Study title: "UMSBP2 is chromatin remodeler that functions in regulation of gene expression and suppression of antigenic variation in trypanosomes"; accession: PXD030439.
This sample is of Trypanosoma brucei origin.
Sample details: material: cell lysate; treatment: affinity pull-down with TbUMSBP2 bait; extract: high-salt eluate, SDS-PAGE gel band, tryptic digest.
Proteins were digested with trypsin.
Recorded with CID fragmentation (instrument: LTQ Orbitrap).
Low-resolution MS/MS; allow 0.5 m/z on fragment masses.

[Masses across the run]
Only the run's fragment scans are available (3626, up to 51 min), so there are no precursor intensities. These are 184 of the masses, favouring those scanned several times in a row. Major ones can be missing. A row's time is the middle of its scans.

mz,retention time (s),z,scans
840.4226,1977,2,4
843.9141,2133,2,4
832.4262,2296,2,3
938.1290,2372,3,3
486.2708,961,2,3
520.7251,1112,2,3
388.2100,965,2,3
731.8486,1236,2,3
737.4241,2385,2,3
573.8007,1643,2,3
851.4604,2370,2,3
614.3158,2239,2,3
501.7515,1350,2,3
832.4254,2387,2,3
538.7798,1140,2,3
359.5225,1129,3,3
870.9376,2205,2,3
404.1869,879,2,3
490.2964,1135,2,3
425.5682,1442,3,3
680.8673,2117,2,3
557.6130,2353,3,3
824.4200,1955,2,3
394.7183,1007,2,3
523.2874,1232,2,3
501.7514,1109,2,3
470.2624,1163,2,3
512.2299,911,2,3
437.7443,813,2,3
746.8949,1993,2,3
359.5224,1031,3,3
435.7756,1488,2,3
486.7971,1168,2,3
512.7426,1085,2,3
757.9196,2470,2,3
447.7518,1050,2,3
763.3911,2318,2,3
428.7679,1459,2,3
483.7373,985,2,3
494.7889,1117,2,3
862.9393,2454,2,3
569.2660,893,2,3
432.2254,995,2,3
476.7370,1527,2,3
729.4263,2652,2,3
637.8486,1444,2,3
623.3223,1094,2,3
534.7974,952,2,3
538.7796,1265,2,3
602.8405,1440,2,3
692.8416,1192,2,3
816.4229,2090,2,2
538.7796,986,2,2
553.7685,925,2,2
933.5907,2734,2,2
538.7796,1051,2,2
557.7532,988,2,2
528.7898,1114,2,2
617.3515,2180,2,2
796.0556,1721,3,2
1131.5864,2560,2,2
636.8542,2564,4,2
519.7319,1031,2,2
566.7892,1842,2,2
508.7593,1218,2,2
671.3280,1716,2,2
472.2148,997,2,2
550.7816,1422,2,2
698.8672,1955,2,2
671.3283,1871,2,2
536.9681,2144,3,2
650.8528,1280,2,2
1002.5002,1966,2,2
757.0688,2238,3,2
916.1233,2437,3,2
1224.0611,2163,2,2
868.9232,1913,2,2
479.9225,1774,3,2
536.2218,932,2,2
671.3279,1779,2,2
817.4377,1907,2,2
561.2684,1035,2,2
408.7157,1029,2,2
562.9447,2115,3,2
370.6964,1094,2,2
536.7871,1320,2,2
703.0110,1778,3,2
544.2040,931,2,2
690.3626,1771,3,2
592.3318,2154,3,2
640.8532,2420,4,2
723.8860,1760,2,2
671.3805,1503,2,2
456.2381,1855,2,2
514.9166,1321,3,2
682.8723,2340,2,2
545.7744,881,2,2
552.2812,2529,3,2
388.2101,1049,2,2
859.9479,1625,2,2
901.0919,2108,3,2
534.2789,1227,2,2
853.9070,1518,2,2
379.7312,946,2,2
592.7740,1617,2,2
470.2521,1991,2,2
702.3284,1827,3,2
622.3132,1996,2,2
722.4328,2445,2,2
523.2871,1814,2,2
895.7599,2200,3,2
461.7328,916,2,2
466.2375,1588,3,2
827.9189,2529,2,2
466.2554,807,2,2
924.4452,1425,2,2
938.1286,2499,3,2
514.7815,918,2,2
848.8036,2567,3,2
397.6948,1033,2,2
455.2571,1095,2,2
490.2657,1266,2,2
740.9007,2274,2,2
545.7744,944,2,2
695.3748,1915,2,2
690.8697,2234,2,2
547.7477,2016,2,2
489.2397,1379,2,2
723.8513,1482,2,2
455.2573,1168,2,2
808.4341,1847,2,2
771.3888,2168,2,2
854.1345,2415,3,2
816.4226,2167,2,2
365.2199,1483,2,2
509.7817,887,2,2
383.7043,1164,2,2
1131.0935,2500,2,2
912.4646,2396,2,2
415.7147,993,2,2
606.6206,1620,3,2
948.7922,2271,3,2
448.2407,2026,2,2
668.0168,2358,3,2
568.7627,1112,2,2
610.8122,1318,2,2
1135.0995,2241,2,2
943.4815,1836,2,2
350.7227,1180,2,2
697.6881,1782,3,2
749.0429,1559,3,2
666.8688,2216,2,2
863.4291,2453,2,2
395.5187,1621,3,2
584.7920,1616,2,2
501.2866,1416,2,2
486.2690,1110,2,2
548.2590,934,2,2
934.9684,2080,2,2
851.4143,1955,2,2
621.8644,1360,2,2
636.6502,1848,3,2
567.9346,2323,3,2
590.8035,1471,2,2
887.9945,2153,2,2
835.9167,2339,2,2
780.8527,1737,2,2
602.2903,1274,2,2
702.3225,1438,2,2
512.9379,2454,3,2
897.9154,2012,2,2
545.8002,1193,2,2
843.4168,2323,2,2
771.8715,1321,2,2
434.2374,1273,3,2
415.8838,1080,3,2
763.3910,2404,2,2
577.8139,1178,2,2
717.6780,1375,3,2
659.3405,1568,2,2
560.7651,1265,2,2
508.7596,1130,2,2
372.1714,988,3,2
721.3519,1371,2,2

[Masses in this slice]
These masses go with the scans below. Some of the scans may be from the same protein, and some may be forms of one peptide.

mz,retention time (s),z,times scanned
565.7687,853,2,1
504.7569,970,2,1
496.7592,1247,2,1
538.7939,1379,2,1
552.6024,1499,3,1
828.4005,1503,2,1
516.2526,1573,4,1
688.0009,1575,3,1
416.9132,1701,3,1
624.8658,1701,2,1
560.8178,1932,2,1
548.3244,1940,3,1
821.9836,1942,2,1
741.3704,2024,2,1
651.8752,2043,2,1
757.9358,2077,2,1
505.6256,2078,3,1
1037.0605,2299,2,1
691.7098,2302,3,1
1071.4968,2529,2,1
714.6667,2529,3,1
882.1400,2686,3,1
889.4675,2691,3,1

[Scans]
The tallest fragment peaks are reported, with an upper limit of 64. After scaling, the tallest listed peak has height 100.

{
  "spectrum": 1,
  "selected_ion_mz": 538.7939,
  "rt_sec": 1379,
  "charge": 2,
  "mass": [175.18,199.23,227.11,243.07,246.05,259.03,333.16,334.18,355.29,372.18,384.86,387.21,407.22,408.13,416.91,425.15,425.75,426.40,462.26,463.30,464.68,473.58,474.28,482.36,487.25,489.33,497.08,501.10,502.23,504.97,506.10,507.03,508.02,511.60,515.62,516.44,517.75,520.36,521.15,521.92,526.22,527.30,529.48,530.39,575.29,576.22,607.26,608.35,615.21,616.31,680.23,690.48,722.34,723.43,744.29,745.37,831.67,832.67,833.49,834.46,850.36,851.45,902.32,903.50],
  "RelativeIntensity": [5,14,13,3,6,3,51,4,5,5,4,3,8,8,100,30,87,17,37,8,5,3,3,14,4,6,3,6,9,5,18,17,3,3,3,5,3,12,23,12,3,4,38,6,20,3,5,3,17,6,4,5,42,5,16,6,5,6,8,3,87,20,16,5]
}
Rank 1: LIQM(ox)LESAR 99%
Marked peaks:
ion	m/z
y1	175.18
y2	246.05
y3	333.16
y4	462.26
y5	575.29
y6	722.34
y7	850.36
y7++	425.75
y8++	482.36
b2	227.11
b3	355.29
b4	502.23
b5	615.21
b6	744.29
b8	902.32
y7-H2O++	416.91
a2	199.23
a4	474.28
p-H2O++	529.48
y4 isotope	463.30
y5 isotope	576.22
b5 isotope	616.31
y6 isotope	723.43
b6 isotope	745.37
y7 isotope	851.45
b8 isotope	903.50

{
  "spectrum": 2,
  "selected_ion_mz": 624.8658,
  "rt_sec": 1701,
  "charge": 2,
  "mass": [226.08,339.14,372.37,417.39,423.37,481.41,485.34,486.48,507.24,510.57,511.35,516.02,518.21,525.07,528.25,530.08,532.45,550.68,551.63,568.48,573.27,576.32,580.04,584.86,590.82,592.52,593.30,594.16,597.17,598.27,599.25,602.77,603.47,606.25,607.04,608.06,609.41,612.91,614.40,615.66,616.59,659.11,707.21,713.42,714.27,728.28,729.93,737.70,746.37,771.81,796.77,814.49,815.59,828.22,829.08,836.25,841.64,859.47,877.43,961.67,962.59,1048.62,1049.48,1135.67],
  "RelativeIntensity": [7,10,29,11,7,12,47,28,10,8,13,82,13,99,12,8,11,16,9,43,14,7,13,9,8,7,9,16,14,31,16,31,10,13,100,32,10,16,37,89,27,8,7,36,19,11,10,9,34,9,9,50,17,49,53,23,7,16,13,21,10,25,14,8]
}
Rank 1: LSSFTVELPKK 99%
Marked peaks:
ion	m/z
y3	372.37
y4	485.34
y5	614.40
y6	713.42
y7	814.49
y8	961.67
y8++	481.41
y9	1048.62
y9++	525.07
y10	1135.67
y10++	568.48
b8	877.43
b5-H2O	518.21
b7-H2O	746.37
b8-H2O	859.47
p-H2O++	615.66
y6 isotope	714.27
y7 isotope	815.59
y8 isotope	962.59
y9 isotope	1049.48

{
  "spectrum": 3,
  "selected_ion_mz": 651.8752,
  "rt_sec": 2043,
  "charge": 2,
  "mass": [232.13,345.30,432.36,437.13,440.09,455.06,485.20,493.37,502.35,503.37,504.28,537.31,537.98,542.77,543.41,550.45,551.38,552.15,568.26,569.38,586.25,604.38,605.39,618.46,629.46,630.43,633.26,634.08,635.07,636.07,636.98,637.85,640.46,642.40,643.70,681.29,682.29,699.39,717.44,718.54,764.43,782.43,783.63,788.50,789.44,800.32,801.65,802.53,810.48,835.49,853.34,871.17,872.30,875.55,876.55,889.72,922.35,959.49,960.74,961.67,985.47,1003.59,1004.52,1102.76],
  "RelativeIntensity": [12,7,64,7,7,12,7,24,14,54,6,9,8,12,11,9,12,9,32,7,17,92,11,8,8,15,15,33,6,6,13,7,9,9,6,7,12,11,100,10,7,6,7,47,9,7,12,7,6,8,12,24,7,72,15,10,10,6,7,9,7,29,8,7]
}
Rank 1: LSVQSAITASLGR 99%
Marked peaks:
ion	m/z
y2	232.13
y3	345.30
y4	432.36
y5	503.37
y6	604.38
y7	717.44
y8	788.50
y9	875.55
y10	1003.59
y10++	502.35
y11	1102.76
b7	699.39
b6-H2O	568.26
b8-H2O	782.43
y5 isotope	504.28
y6 isotope	605.39
y7 isotope	718.54
y8 isotope	789.44
y9 isotope	876.55
y10 isotope	1004.52

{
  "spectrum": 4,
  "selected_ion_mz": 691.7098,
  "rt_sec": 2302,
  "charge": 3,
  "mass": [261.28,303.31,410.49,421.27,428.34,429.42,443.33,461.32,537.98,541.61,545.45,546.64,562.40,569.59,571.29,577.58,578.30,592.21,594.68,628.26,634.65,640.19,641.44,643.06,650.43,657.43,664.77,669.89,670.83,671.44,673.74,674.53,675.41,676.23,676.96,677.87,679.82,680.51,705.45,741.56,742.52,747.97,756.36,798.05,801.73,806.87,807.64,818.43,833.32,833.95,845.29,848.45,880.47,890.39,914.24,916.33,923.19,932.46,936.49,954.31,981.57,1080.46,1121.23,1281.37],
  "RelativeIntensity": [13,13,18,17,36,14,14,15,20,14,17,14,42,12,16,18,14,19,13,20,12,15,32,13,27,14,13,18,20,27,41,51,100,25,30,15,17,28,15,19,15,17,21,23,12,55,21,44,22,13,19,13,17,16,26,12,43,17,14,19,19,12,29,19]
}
Rank 1: LPPNGLLLYC(cam)GTVLTAENK 99%
Marked peaks:
ion	m/z
y2	261.28
y4	461.32
y5	562.40
y6	675.41
y9	932.46
y11++	628.26
y13++	741.56
b6	592.21
b7	705.45
b8	818.43
b9	981.57
b10++	571.29
b12++	650.43
b15++	806.87
y4-H2O	443.33
y6-H2O	657.43
y17-H2O++	923.19
b12-H2O++	641.44
b14++ or y7-H2O	756.36
y14++ or b15-H2O++	798.05
y6 isotope	676.23

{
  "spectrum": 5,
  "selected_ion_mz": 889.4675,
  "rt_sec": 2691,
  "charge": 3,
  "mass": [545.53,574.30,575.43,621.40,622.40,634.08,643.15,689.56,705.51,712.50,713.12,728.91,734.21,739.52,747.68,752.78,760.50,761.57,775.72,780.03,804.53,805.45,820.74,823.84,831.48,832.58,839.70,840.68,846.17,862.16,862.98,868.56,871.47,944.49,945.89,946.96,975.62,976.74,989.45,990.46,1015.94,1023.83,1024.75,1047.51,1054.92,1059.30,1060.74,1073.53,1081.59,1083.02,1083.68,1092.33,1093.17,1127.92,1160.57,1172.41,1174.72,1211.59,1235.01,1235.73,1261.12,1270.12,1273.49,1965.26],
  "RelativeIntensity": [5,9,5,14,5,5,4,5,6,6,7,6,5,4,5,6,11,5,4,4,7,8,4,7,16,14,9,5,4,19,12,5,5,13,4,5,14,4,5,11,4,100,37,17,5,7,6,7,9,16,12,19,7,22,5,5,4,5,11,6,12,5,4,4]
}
Rank 1: no reliable match

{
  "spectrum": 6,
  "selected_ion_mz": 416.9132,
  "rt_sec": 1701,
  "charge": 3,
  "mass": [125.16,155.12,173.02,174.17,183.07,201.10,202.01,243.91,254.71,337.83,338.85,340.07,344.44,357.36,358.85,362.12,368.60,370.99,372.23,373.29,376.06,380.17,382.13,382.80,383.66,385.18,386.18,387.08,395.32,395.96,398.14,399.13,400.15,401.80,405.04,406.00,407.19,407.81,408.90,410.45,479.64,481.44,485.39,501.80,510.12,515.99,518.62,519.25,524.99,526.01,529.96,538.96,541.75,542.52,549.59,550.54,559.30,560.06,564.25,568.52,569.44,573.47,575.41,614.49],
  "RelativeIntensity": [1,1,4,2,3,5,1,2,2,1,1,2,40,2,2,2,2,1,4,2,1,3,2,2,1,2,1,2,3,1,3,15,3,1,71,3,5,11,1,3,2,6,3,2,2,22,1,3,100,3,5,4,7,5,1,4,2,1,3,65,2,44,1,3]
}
The same neutral mass as scan 2, in a different charge state and at about the same time. The peaks in common include that scan's y3, y4, y5, y8++, y9++ and y10++.
Rank 1: LSSFTVELPKK 99%
Marked peaks:
ion	m/z
y3	372.23
y4	485.39
y5	614.49
y6++	357.36
y7++	407.81
y8++	481.44
y9++	524.99
y10++	568.52
b2	201.10
y9-H2O++	515.99
b2-H2O	183.07
a2	173.02
y7-H2O++ or y7-NH3++	399.13

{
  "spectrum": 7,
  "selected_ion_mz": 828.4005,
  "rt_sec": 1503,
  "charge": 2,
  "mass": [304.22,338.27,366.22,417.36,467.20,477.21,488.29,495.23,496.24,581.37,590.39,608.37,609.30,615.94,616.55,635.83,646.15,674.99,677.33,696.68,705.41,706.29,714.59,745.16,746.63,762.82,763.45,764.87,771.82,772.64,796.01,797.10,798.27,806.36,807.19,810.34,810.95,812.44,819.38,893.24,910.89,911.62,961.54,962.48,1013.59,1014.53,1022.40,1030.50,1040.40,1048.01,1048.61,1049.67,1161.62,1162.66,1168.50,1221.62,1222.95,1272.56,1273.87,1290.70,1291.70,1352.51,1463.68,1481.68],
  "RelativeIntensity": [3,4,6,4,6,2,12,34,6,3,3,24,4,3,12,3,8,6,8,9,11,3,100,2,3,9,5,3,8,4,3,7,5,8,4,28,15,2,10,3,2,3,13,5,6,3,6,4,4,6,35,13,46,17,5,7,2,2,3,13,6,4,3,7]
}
Rank 1: (ac)-ADHELSESEKAIER 99%
Marked peaks:
ion	m/z
y2	304.22
y3	417.36
y4	488.29
y5	616.55
y8	961.54
y9	1048.61
y10	1161.62
y10++	581.37
y11	1290.70
y11++	646.15
y12++	714.59
y13++	771.82
b3	366.22
b4	495.23
b5	608.37
b9	1040.40
b10	1168.50
b13	1481.68
y9-H2O	1030.50
y12-H2O++	705.41
y13-H2O++	762.82
b4-H2O	477.21
b5-H2O	590.39
b6-H2O	677.33
b7-H2O	806.36
b9-H2O	1022.40
b11-H2O	1221.62
b13-H2O	1463.68
a3	338.27
a4	467.20
p-H2O++	819.38
b4 isotope	496.24
b5 isotope	609.30
b7-H2O isotope	807.19
y8 isotope	962.48
y9 isotope	1049.67
y10 isotope	1162.66
y11 isotope	1291.70

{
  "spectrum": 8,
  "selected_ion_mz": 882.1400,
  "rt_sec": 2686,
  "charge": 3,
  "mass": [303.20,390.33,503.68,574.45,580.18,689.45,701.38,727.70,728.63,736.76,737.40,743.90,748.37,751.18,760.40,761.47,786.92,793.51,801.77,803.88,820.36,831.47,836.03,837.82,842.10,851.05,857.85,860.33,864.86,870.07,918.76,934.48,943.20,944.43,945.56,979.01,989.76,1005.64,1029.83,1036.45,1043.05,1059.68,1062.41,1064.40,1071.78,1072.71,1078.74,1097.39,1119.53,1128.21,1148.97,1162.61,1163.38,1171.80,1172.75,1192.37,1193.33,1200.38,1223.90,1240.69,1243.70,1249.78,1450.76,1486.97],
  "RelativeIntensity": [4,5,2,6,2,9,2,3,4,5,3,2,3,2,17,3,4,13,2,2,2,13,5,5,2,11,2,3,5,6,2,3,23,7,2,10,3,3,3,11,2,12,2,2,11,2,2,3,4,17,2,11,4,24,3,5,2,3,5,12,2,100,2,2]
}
Rank 1: VVDVAHPGDVGLNQAIDLAADALSGVK 99%
Marked peaks:
ion	m/z
y3	303.20
y4	390.33
y6	574.45
y7	689.45
y8	760.40
y9	831.47
y11	1059.68
y13	1243.70
y25++	1223.90
b16++	793.51
b17++	851.05
b19++	943.20
b21++	1036.45
b22++	1071.78
b23++	1128.21
b24++	1171.80
b25++	1200.38
b26++	1249.78
b17-H2O++	842.10
b24-H2O++	1162.61
b26-H2O++	1240.69
y8 isotope	761.47

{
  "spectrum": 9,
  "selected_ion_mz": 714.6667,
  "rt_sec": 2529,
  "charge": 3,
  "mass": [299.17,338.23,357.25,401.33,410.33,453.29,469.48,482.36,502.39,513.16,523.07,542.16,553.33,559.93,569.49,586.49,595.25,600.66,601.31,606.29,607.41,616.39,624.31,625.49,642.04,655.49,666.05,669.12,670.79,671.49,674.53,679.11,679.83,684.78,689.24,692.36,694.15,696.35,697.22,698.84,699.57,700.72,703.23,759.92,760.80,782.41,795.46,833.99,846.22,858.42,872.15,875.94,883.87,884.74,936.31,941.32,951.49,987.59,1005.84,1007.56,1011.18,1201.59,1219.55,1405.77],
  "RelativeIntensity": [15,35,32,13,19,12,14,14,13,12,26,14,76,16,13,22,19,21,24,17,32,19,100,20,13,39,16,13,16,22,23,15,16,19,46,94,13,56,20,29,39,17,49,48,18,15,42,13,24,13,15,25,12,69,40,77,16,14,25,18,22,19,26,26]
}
Rank 1: NEIEQEDFVDWLATNYR 99%
Marked peaks:
ion	m/z
y2	338.23
y4	553.33
y5	624.31
y9++	569.49
b3	357.25
b7	858.42
b10	1219.55
b11	1405.77
b11++	703.23
b12++	759.92
b13++	795.46
b14++	846.22
b10-H2O	1201.59
b10-H2O++	601.31
y5 isotope	625.49

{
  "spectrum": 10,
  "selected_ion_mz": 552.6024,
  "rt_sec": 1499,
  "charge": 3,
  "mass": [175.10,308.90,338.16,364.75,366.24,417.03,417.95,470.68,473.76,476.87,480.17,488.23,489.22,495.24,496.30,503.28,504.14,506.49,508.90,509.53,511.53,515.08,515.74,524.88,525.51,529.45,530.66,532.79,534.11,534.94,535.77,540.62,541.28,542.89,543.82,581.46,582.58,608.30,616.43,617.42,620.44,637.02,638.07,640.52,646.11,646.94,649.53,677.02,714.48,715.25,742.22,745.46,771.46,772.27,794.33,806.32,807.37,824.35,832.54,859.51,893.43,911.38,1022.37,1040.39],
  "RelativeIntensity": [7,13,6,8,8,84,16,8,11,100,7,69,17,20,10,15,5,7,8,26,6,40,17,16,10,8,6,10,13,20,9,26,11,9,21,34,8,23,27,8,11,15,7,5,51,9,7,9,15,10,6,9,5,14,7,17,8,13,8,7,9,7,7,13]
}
Same neutral mass as scan 7, at another charge and at about the same time. Recurring here: scan 7's b5, b9, y4, y5, y10++, y11++, y12++ and y13++.
Rank 1: (ac)-ADHELSESEKAIER 99%
Marked peaks:
ion	m/z
y1	175.10
y4	488.23
y5	616.43
y5++	308.90
y6	745.46
y7	832.54
y7++	417.03
y9++	524.88
y10++	581.46
y11++	646.11
y12++	714.48
y12+++	476.87
y13++	772.27
y13+++	515.08
b3	366.24
b4	495.24
b5	608.30
b7	824.35
b8	911.38
b9	1040.39
b11++	620.44
b12++	677.02
y9-H2O++	515.74
y11-H2O++	637.02
b7-H2O	806.32
b9-H2O	1022.37
a3	338.16
y4 isotope	489.22
y5 isotope	617.42
b7-H2O isotope	807.37

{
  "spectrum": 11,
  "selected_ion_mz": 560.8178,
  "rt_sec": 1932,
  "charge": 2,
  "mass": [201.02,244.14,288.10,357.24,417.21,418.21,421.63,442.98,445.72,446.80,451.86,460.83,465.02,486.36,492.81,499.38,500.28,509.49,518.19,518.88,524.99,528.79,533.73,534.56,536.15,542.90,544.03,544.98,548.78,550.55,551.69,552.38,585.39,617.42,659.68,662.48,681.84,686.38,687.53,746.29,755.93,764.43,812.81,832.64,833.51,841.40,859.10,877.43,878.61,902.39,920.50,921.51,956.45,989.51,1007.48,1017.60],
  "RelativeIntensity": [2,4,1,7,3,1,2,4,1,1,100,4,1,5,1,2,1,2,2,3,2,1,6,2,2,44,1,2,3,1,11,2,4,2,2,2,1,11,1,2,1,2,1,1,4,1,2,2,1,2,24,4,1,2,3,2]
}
Against scan 2, the neutral mass is about 128.10 Da lighter. Recurring here: scan 2's b8. Moved by the same mass: that scan's y3 to 244.14 (y2 here), y4 to 357.24 (y3 here), y5 to 486.36 (y4 here), y6 to 585.39 (y5 here), y7 to 686.38 (y6 here).
Rank 1: LSSFTVELPK 99%
Marked peaks:
ion	m/z
y2	244.14
y3	357.24
y4	486.36
y5	585.39
y6	686.38
y7	833.51
y8	920.50
y8++	460.83
y9	1007.48
b2	201.02
b7	764.43
b8	877.43
y8-H2O++	451.86
b7-H2O	746.29
p-H2O++	551.69
y6 isotope	687.53
b8 isotope	878.61
y8 isotope	921.51

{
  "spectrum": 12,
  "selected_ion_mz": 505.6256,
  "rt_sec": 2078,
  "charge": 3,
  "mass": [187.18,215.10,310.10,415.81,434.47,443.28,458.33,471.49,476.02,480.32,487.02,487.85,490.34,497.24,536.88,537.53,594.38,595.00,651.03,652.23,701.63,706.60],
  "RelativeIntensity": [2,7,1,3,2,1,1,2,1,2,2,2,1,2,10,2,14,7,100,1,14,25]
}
Rank 1: LTLDIEPFKPVSR 99%
Marked peaks:
ion	m/z
y4	458.33
y7++	415.81
y8++	480.32
y9++	536.88
y10++	594.38
y11++	651.03
y11+++	434.47
y12++	701.63
b2	215.10
b4	443.28
a2	187.18

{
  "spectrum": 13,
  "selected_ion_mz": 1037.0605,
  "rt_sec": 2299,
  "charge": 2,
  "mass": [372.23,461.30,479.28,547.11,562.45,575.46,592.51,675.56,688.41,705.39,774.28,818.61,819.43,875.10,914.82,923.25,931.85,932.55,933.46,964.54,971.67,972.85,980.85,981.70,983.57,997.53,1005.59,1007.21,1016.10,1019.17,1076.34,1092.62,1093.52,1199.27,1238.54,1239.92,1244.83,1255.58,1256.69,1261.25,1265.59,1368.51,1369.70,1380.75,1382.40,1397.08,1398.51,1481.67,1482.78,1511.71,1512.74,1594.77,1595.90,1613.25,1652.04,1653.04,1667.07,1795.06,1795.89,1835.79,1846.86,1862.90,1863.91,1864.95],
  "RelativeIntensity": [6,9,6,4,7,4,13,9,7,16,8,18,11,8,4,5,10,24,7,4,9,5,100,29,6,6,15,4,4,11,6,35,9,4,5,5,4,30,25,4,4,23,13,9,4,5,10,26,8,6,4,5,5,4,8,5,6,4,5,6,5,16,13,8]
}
Same neutral mass as scan 4, in a different charge state and at about the same time. The peaks in common include scan 4's b6, b7, b8, y5, y6 and y9.
Rank 1: LPPNGLLLYC(cam)GTVLTAENK 99%
Marked peaks:
ion	m/z
y5	562.45
y6	675.56
y7	774.28
y9	932.55
y10	1092.62
y10++	547.11
y11	1255.58
y12	1368.51
y13	1481.67
y15	1652.04
y17	1862.90
y17++	931.85
y18++	980.85
b5	479.28
b6	592.51
b7	705.39
b8	818.61
b14	1511.71
y3-H2O	372.23
y11-NH3	1238.54
y18-H2O++	971.67
b6-NH3	575.46
b7-NH3	688.41
b9-NH3	964.54
b13-H2O	1380.75
b15-NH3	1595.90
b16-NH3	1667.07
b17-H2O	1795.06
b17-NH3	1795.89
y4 or b5-H2O	461.30
b8 isotope	819.43
y9 isotope	933.46
y10 isotope	1093.52
y11 isotope	1256.69
y12 isotope	1369.70
y13 isotope	1482.78
b14 isotope	1512.74
y15 isotope	1653.04
y17 isotope	1863.91

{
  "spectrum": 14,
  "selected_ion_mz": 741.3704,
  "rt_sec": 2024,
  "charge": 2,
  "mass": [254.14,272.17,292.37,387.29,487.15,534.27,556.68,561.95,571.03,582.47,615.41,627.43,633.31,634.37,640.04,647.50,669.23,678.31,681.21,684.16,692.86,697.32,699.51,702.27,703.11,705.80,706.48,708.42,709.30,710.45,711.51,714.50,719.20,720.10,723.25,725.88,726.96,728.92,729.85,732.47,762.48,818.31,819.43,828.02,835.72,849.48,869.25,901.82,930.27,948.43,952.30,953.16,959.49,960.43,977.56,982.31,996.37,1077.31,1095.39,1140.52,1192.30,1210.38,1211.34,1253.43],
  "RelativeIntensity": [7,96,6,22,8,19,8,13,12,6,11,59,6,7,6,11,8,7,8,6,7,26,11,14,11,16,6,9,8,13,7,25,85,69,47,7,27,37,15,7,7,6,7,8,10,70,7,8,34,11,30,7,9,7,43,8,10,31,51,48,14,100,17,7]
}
Rank 1: EVLYQSDLFDPR 99%
Marked peaks:
ion	m/z
y2	272.17
y3	387.29
y4	534.27
y5	647.50
y6	762.48
y7	849.48
y8	977.56
y9	1140.52
y9++	571.03
y10	1253.43
y10++	627.43
b5	633.31
b8	948.43
b9	1095.39
b10	1210.38
y2-H2O	254.14
y8-H2O	959.49
y9-H2O++	561.95
b4-H2O	487.15
b5-H2O	615.41
b6-H2O	702.27
b7-NH3	818.31
p-H2O++	732.47
b10 isotope	1211.34

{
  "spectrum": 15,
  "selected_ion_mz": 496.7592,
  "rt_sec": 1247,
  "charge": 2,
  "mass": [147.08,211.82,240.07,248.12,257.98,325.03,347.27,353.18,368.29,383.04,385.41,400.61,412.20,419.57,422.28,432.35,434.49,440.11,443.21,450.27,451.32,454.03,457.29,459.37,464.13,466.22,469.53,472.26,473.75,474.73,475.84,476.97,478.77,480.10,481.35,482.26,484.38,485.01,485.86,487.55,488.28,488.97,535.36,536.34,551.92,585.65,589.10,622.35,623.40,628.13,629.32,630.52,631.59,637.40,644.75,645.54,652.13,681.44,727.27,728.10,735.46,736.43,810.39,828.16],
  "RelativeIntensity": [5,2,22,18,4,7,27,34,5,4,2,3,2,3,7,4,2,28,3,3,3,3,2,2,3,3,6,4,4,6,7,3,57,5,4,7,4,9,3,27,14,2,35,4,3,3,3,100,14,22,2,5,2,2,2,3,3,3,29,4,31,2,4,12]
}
Rank 1: EQISGMVTK 99%
Marked peaks:
ion	m/z
y1	147.08
y2	248.12
y3	347.27
y5	535.36
y6	622.35
y7	735.46
b2-H2O	240.07
b3-H2O	353.18
b4-H2O	440.11
b7-H2O	727.27
p-H2O++	487.55
y5 isotope	536.34
y6 isotope	623.40
b7-H2O isotope	728.10
y7 isotope	736.43

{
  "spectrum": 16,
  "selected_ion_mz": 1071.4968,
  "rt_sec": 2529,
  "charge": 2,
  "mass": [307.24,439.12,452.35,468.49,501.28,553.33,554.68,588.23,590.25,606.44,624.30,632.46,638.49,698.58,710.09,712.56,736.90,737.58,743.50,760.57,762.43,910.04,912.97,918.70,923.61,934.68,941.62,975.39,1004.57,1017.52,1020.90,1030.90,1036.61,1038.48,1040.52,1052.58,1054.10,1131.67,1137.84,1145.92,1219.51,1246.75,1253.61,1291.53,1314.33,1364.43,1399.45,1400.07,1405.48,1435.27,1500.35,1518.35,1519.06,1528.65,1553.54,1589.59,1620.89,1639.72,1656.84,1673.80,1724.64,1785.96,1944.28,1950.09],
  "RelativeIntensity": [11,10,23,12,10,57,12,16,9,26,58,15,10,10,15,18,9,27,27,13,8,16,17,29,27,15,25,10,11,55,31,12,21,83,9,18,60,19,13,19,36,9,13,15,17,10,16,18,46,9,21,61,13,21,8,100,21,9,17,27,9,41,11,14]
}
Same neutral mass as scan 9, at another charge and at about the same time. Shared peaks include scan 9's b10, b11, y4 and y5.
Rank 1: NEIEQEDFVDWLATNYR 99%
Marked peaks:
ion	m/z
y3	452.35
y4	553.33
y5	624.30
y6	737.58
y7	923.61
y8	1038.48
y11	1399.45
y12	1528.65
y13	1656.84
y14	1785.96
b6	743.50
b10	1219.51
b11	1405.48
b13	1589.59
y13-NH3	1639.72
b14-NH3	1673.80

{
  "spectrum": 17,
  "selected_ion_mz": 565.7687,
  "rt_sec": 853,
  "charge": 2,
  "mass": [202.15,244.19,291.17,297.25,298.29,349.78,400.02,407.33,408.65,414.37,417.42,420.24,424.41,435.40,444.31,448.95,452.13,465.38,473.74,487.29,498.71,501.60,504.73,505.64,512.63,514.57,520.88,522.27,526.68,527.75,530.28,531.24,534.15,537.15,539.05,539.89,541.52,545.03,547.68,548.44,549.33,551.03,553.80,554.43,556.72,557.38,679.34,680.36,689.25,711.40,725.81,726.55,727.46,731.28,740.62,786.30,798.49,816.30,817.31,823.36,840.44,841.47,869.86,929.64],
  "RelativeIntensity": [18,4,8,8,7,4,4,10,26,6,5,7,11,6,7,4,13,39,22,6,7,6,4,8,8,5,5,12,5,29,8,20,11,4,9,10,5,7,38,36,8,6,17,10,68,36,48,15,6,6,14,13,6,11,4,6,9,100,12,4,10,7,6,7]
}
Rank 1: SNIHMQESGK 99%
Marked peaks:
ion	m/z
y3	291.17
y4	420.24
y6	679.34
y7	816.30
y7++	408.65
y8	929.64
y8++	465.38
y9++	522.27
b2	202.15
b4	452.13
b6	711.40
b7	840.44
y5-H2O	530.28
y5-NH3	531.24
y7-H2O	798.49
b3-H2O	297.25
b4-NH3	435.40
b7-NH3	823.36
a4	424.41
p-H2O++	556.72
y6 isotope	680.36
y7 isotope	817.31
b7 isotope	841.47

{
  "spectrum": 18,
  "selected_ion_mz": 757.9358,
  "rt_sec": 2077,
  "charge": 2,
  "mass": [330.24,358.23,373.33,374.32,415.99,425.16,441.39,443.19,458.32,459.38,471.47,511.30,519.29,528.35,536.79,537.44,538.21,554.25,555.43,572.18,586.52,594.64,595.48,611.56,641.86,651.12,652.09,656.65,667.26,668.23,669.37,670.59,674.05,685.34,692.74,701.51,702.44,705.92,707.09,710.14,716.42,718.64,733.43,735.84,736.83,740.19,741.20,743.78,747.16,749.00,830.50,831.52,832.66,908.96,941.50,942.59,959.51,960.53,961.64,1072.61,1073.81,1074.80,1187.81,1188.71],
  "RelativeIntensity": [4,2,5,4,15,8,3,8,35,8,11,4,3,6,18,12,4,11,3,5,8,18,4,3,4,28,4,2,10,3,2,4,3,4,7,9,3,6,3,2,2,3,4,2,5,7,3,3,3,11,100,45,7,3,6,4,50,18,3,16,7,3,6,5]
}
Same neutral mass as scan 12, in a different charge state and at about the same time. The peaks in common include that scan's b4, y4, y7++, y9++, y10++, y11++ and y12++.
Rank 1: LTLDIEPFKPVSR 99%
Marked peaks:
ion	m/z
y4	458.32
y5	586.52
y6	733.43
y7	830.50
y7++	415.99
y8	959.51
y9	1072.61
y9++	536.79
y10++	594.64
y11++	651.12
y12++	701.51
b4	443.19
b6	685.34
y6-NH3	716.42
y8-H2O	941.50
y8-H2O++	471.47
b4-H2O	425.16
b6-H2O	667.26
a5	528.35
p-H2O++	749.00
y4 isotope	459.38
b6-H2O isotope	668.23
y7 isotope	831.52
y8 isotope	960.53

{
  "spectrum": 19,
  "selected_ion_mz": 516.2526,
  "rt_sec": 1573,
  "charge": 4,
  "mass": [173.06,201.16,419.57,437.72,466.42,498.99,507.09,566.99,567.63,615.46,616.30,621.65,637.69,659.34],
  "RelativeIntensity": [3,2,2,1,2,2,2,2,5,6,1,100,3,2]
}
Rank 1: SLYLC(cam)DNKFHTEELHR 65%
Marked peaks:
ion	m/z
y13+++	566.99
y14+++	621.65
b2	201.16
a2	173.06

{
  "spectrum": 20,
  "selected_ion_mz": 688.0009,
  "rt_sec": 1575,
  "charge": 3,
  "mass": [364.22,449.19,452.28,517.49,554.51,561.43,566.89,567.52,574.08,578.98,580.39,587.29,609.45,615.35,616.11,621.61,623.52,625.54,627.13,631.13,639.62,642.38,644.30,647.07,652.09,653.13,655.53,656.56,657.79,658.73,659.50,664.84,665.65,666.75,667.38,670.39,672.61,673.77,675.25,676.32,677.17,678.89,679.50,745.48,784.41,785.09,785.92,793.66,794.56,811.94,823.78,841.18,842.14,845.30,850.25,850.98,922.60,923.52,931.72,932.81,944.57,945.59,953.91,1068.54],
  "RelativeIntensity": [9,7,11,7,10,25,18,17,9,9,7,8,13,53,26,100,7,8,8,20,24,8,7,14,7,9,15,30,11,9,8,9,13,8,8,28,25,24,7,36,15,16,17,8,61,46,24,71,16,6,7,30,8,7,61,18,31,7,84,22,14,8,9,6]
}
Rank 1: SLYLC(cam)DNKFHTEELHR 90%
Marked peaks:
ion	m/z
y6	784.41
y8	1068.54
y12++	793.66
y13++	850.25
y14++	931.72
y14+++	621.61
b3	364.22
b15++	944.57

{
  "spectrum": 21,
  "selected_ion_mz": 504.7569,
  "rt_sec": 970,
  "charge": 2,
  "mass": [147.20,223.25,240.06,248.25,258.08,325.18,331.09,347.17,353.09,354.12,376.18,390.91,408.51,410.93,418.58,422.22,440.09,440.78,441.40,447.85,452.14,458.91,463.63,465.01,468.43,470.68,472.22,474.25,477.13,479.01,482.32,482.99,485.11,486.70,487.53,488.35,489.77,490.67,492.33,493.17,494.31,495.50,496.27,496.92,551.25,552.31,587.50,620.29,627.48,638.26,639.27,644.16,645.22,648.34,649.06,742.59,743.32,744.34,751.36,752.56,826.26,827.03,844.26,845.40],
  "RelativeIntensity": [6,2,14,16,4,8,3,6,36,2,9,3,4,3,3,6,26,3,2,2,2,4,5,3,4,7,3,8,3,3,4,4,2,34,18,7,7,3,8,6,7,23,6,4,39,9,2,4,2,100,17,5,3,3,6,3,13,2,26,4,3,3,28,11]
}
Against scan 15, the neutral mass is about 16.00 Da heavier. The peaks in common include that scan's y1, y2 and y3. Moved by the same mass: scan 15's y5 to 551.25, y6 to 638.26, y7 to 751.36.
Rank 1: EQISGM(ox)VTK 99%
Marked peaks:
ion	m/z
y1	147.20
y2	248.25
y3	347.17
y4	494.31
y5	551.25
y6	638.26
y7	751.36
y7++	376.18
b2	258.08
y6-H2O	620.29
b2-H2O	240.06
b3-H2O	353.09
b7-H2O	743.32
b4-H2O or y8++	440.09
y5 isotope	552.31
y6 isotope	639.27
y7 isotope	752.56

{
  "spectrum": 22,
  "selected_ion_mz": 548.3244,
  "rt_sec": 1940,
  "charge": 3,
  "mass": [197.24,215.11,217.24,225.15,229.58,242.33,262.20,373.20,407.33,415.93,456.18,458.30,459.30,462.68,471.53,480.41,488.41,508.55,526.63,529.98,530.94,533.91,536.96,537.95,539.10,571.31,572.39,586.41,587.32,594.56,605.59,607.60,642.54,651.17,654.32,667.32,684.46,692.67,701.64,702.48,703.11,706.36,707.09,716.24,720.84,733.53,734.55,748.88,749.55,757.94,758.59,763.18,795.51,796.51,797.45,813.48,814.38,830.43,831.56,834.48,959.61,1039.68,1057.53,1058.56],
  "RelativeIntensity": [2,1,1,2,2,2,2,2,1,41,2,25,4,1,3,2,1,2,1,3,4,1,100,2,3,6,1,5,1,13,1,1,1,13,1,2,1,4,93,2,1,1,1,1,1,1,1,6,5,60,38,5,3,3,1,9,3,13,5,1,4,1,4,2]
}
Compared with scan 18, the neutral mass is about 128.09 Da heavier. The peaks in common include that scan's y5, y7, y7++, y8, y9++, y10++, y11++ and y12++. Shifted by that mass: that scan's b4 to 571.31 (b5 here), b6 to 813.48 (b7 here).
Rank 1: KLTLDIEPFKPVSR 99%
Marked peaks:
ion	m/z
y4	458.30
y5	586.41
y7	830.43
y7++	415.93
y8	959.61
y8++	480.41
y9++	536.96
y10++	594.56
y11++	651.17
y12++	701.64
y13++	757.94
b2	242.33
b5	571.31
b7	813.48
b9	1057.53
b2-NH3	225.15
b6-NH3	667.32
b7-H2O	795.51
y4 isotope	459.30
b5 isotope	572.39
y5 isotope	587.32
b7 isotope	814.38
y7 isotope	831.56
b9 isotope	1058.56

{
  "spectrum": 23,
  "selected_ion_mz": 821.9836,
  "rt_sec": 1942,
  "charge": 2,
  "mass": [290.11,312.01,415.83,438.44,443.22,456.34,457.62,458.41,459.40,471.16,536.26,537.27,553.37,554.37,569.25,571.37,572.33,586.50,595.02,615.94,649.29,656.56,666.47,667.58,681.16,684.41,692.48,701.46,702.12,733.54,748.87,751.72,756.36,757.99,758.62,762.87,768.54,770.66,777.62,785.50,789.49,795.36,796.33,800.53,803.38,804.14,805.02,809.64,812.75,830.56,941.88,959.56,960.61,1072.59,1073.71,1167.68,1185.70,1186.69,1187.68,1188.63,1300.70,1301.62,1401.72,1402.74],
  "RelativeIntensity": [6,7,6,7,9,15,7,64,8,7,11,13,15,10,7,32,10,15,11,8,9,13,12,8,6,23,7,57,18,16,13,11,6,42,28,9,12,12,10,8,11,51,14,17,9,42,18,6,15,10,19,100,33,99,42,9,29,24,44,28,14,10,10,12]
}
The same neutral mass as scan 22, in a different charge state and at about the same time. Shared peaks include scan 22's b5, y4, y5, y7, y7++, y8, y12++ and y13++.
Rank 1: KLTLDIEPFKPVSR 99%
Marked peaks:
ion	m/z
y4	458.41
y5	586.50
y6	733.54
y7	830.56
y7++	415.83
y8	959.56
y9	1072.59
y10	1187.68
y11	1300.70
y12	1401.72
y12++	701.46
y13++	757.99
b4	456.34
b5	571.37
b6	684.41
b10	1185.70
y5-NH3	569.25
y12-H2O++	692.48
b4-H2O	438.44
b5-H2O	553.37
b6-H2O	666.47
b10-H2O	1167.68
a6	656.56
a7	785.50
y4 isotope	459.40
b5 isotope	572.33
y8 isotope	960.61
y9 isotope	1073.71
b10 isotope	1186.69
y10 isotope	1188.63
y11 isotope	1301.62

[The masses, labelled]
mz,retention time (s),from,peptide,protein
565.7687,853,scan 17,SNIHMQESGK,ERF1
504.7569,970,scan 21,EQISGM(ox)VTK,ERF1
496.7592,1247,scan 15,EQISGMVTK,ERF1
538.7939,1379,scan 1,LIQM(ox)LESAR,ERF1
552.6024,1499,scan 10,(ac)-ADHELSESEKAIER,a variant or close relative of ERF1
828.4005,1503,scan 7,(ac)-ADHELSESEKAIER,a variant or close relative of ERF1
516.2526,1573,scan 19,SLYLC(cam)DNKFHTEELHR (uncertain),"ERF1, if the peptide is right"
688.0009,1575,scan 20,SLYLC(cam)DNKFHTEELHR,ERF1
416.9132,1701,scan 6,LSSFTVELPKK,ERF1
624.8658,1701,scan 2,LSSFTVELPKK,ERF1
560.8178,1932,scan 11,LSSFTVELPK,ERF1
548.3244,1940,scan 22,KLTLDIEPFKPVSR,ERF1
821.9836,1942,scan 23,KLTLDIEPFKPVSR,ERF1
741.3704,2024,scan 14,EVLYQSDLFDPR,ERF1
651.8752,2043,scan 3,LSVQSAITASLGR,ERF1
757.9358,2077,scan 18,LTLDIEPFKPVSR,ERF1
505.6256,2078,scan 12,LTLDIEPFKPVSR,ERF1
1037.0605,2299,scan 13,LPPNGLLLYC(cam)GTVLTAENK,ERF1
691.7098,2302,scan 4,LPPNGLLLYC(cam)GTVLTAENK,ERF1
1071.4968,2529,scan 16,NEIEQEDFVDWLATNYR,ERF1
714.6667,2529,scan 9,NEIEQEDFVDWLATNYR,ERF1
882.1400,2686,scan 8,VVDVAHPGDVGLNQAIDLAADALSGVK,ERF1
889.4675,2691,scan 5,unlabelled,-

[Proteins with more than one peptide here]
- Scans 1, 2, 3, 4, 6, 7, 8, 9, 10, 11, 12, 13, 14, 15, 16, 17, 18, 20, 21, 22 and 23: 14 peptides of Eukaryotic peptide chain release factor subunit 1 (ERF1, Q9NAX8) or of its close relatives. Scan 19 may belong here too.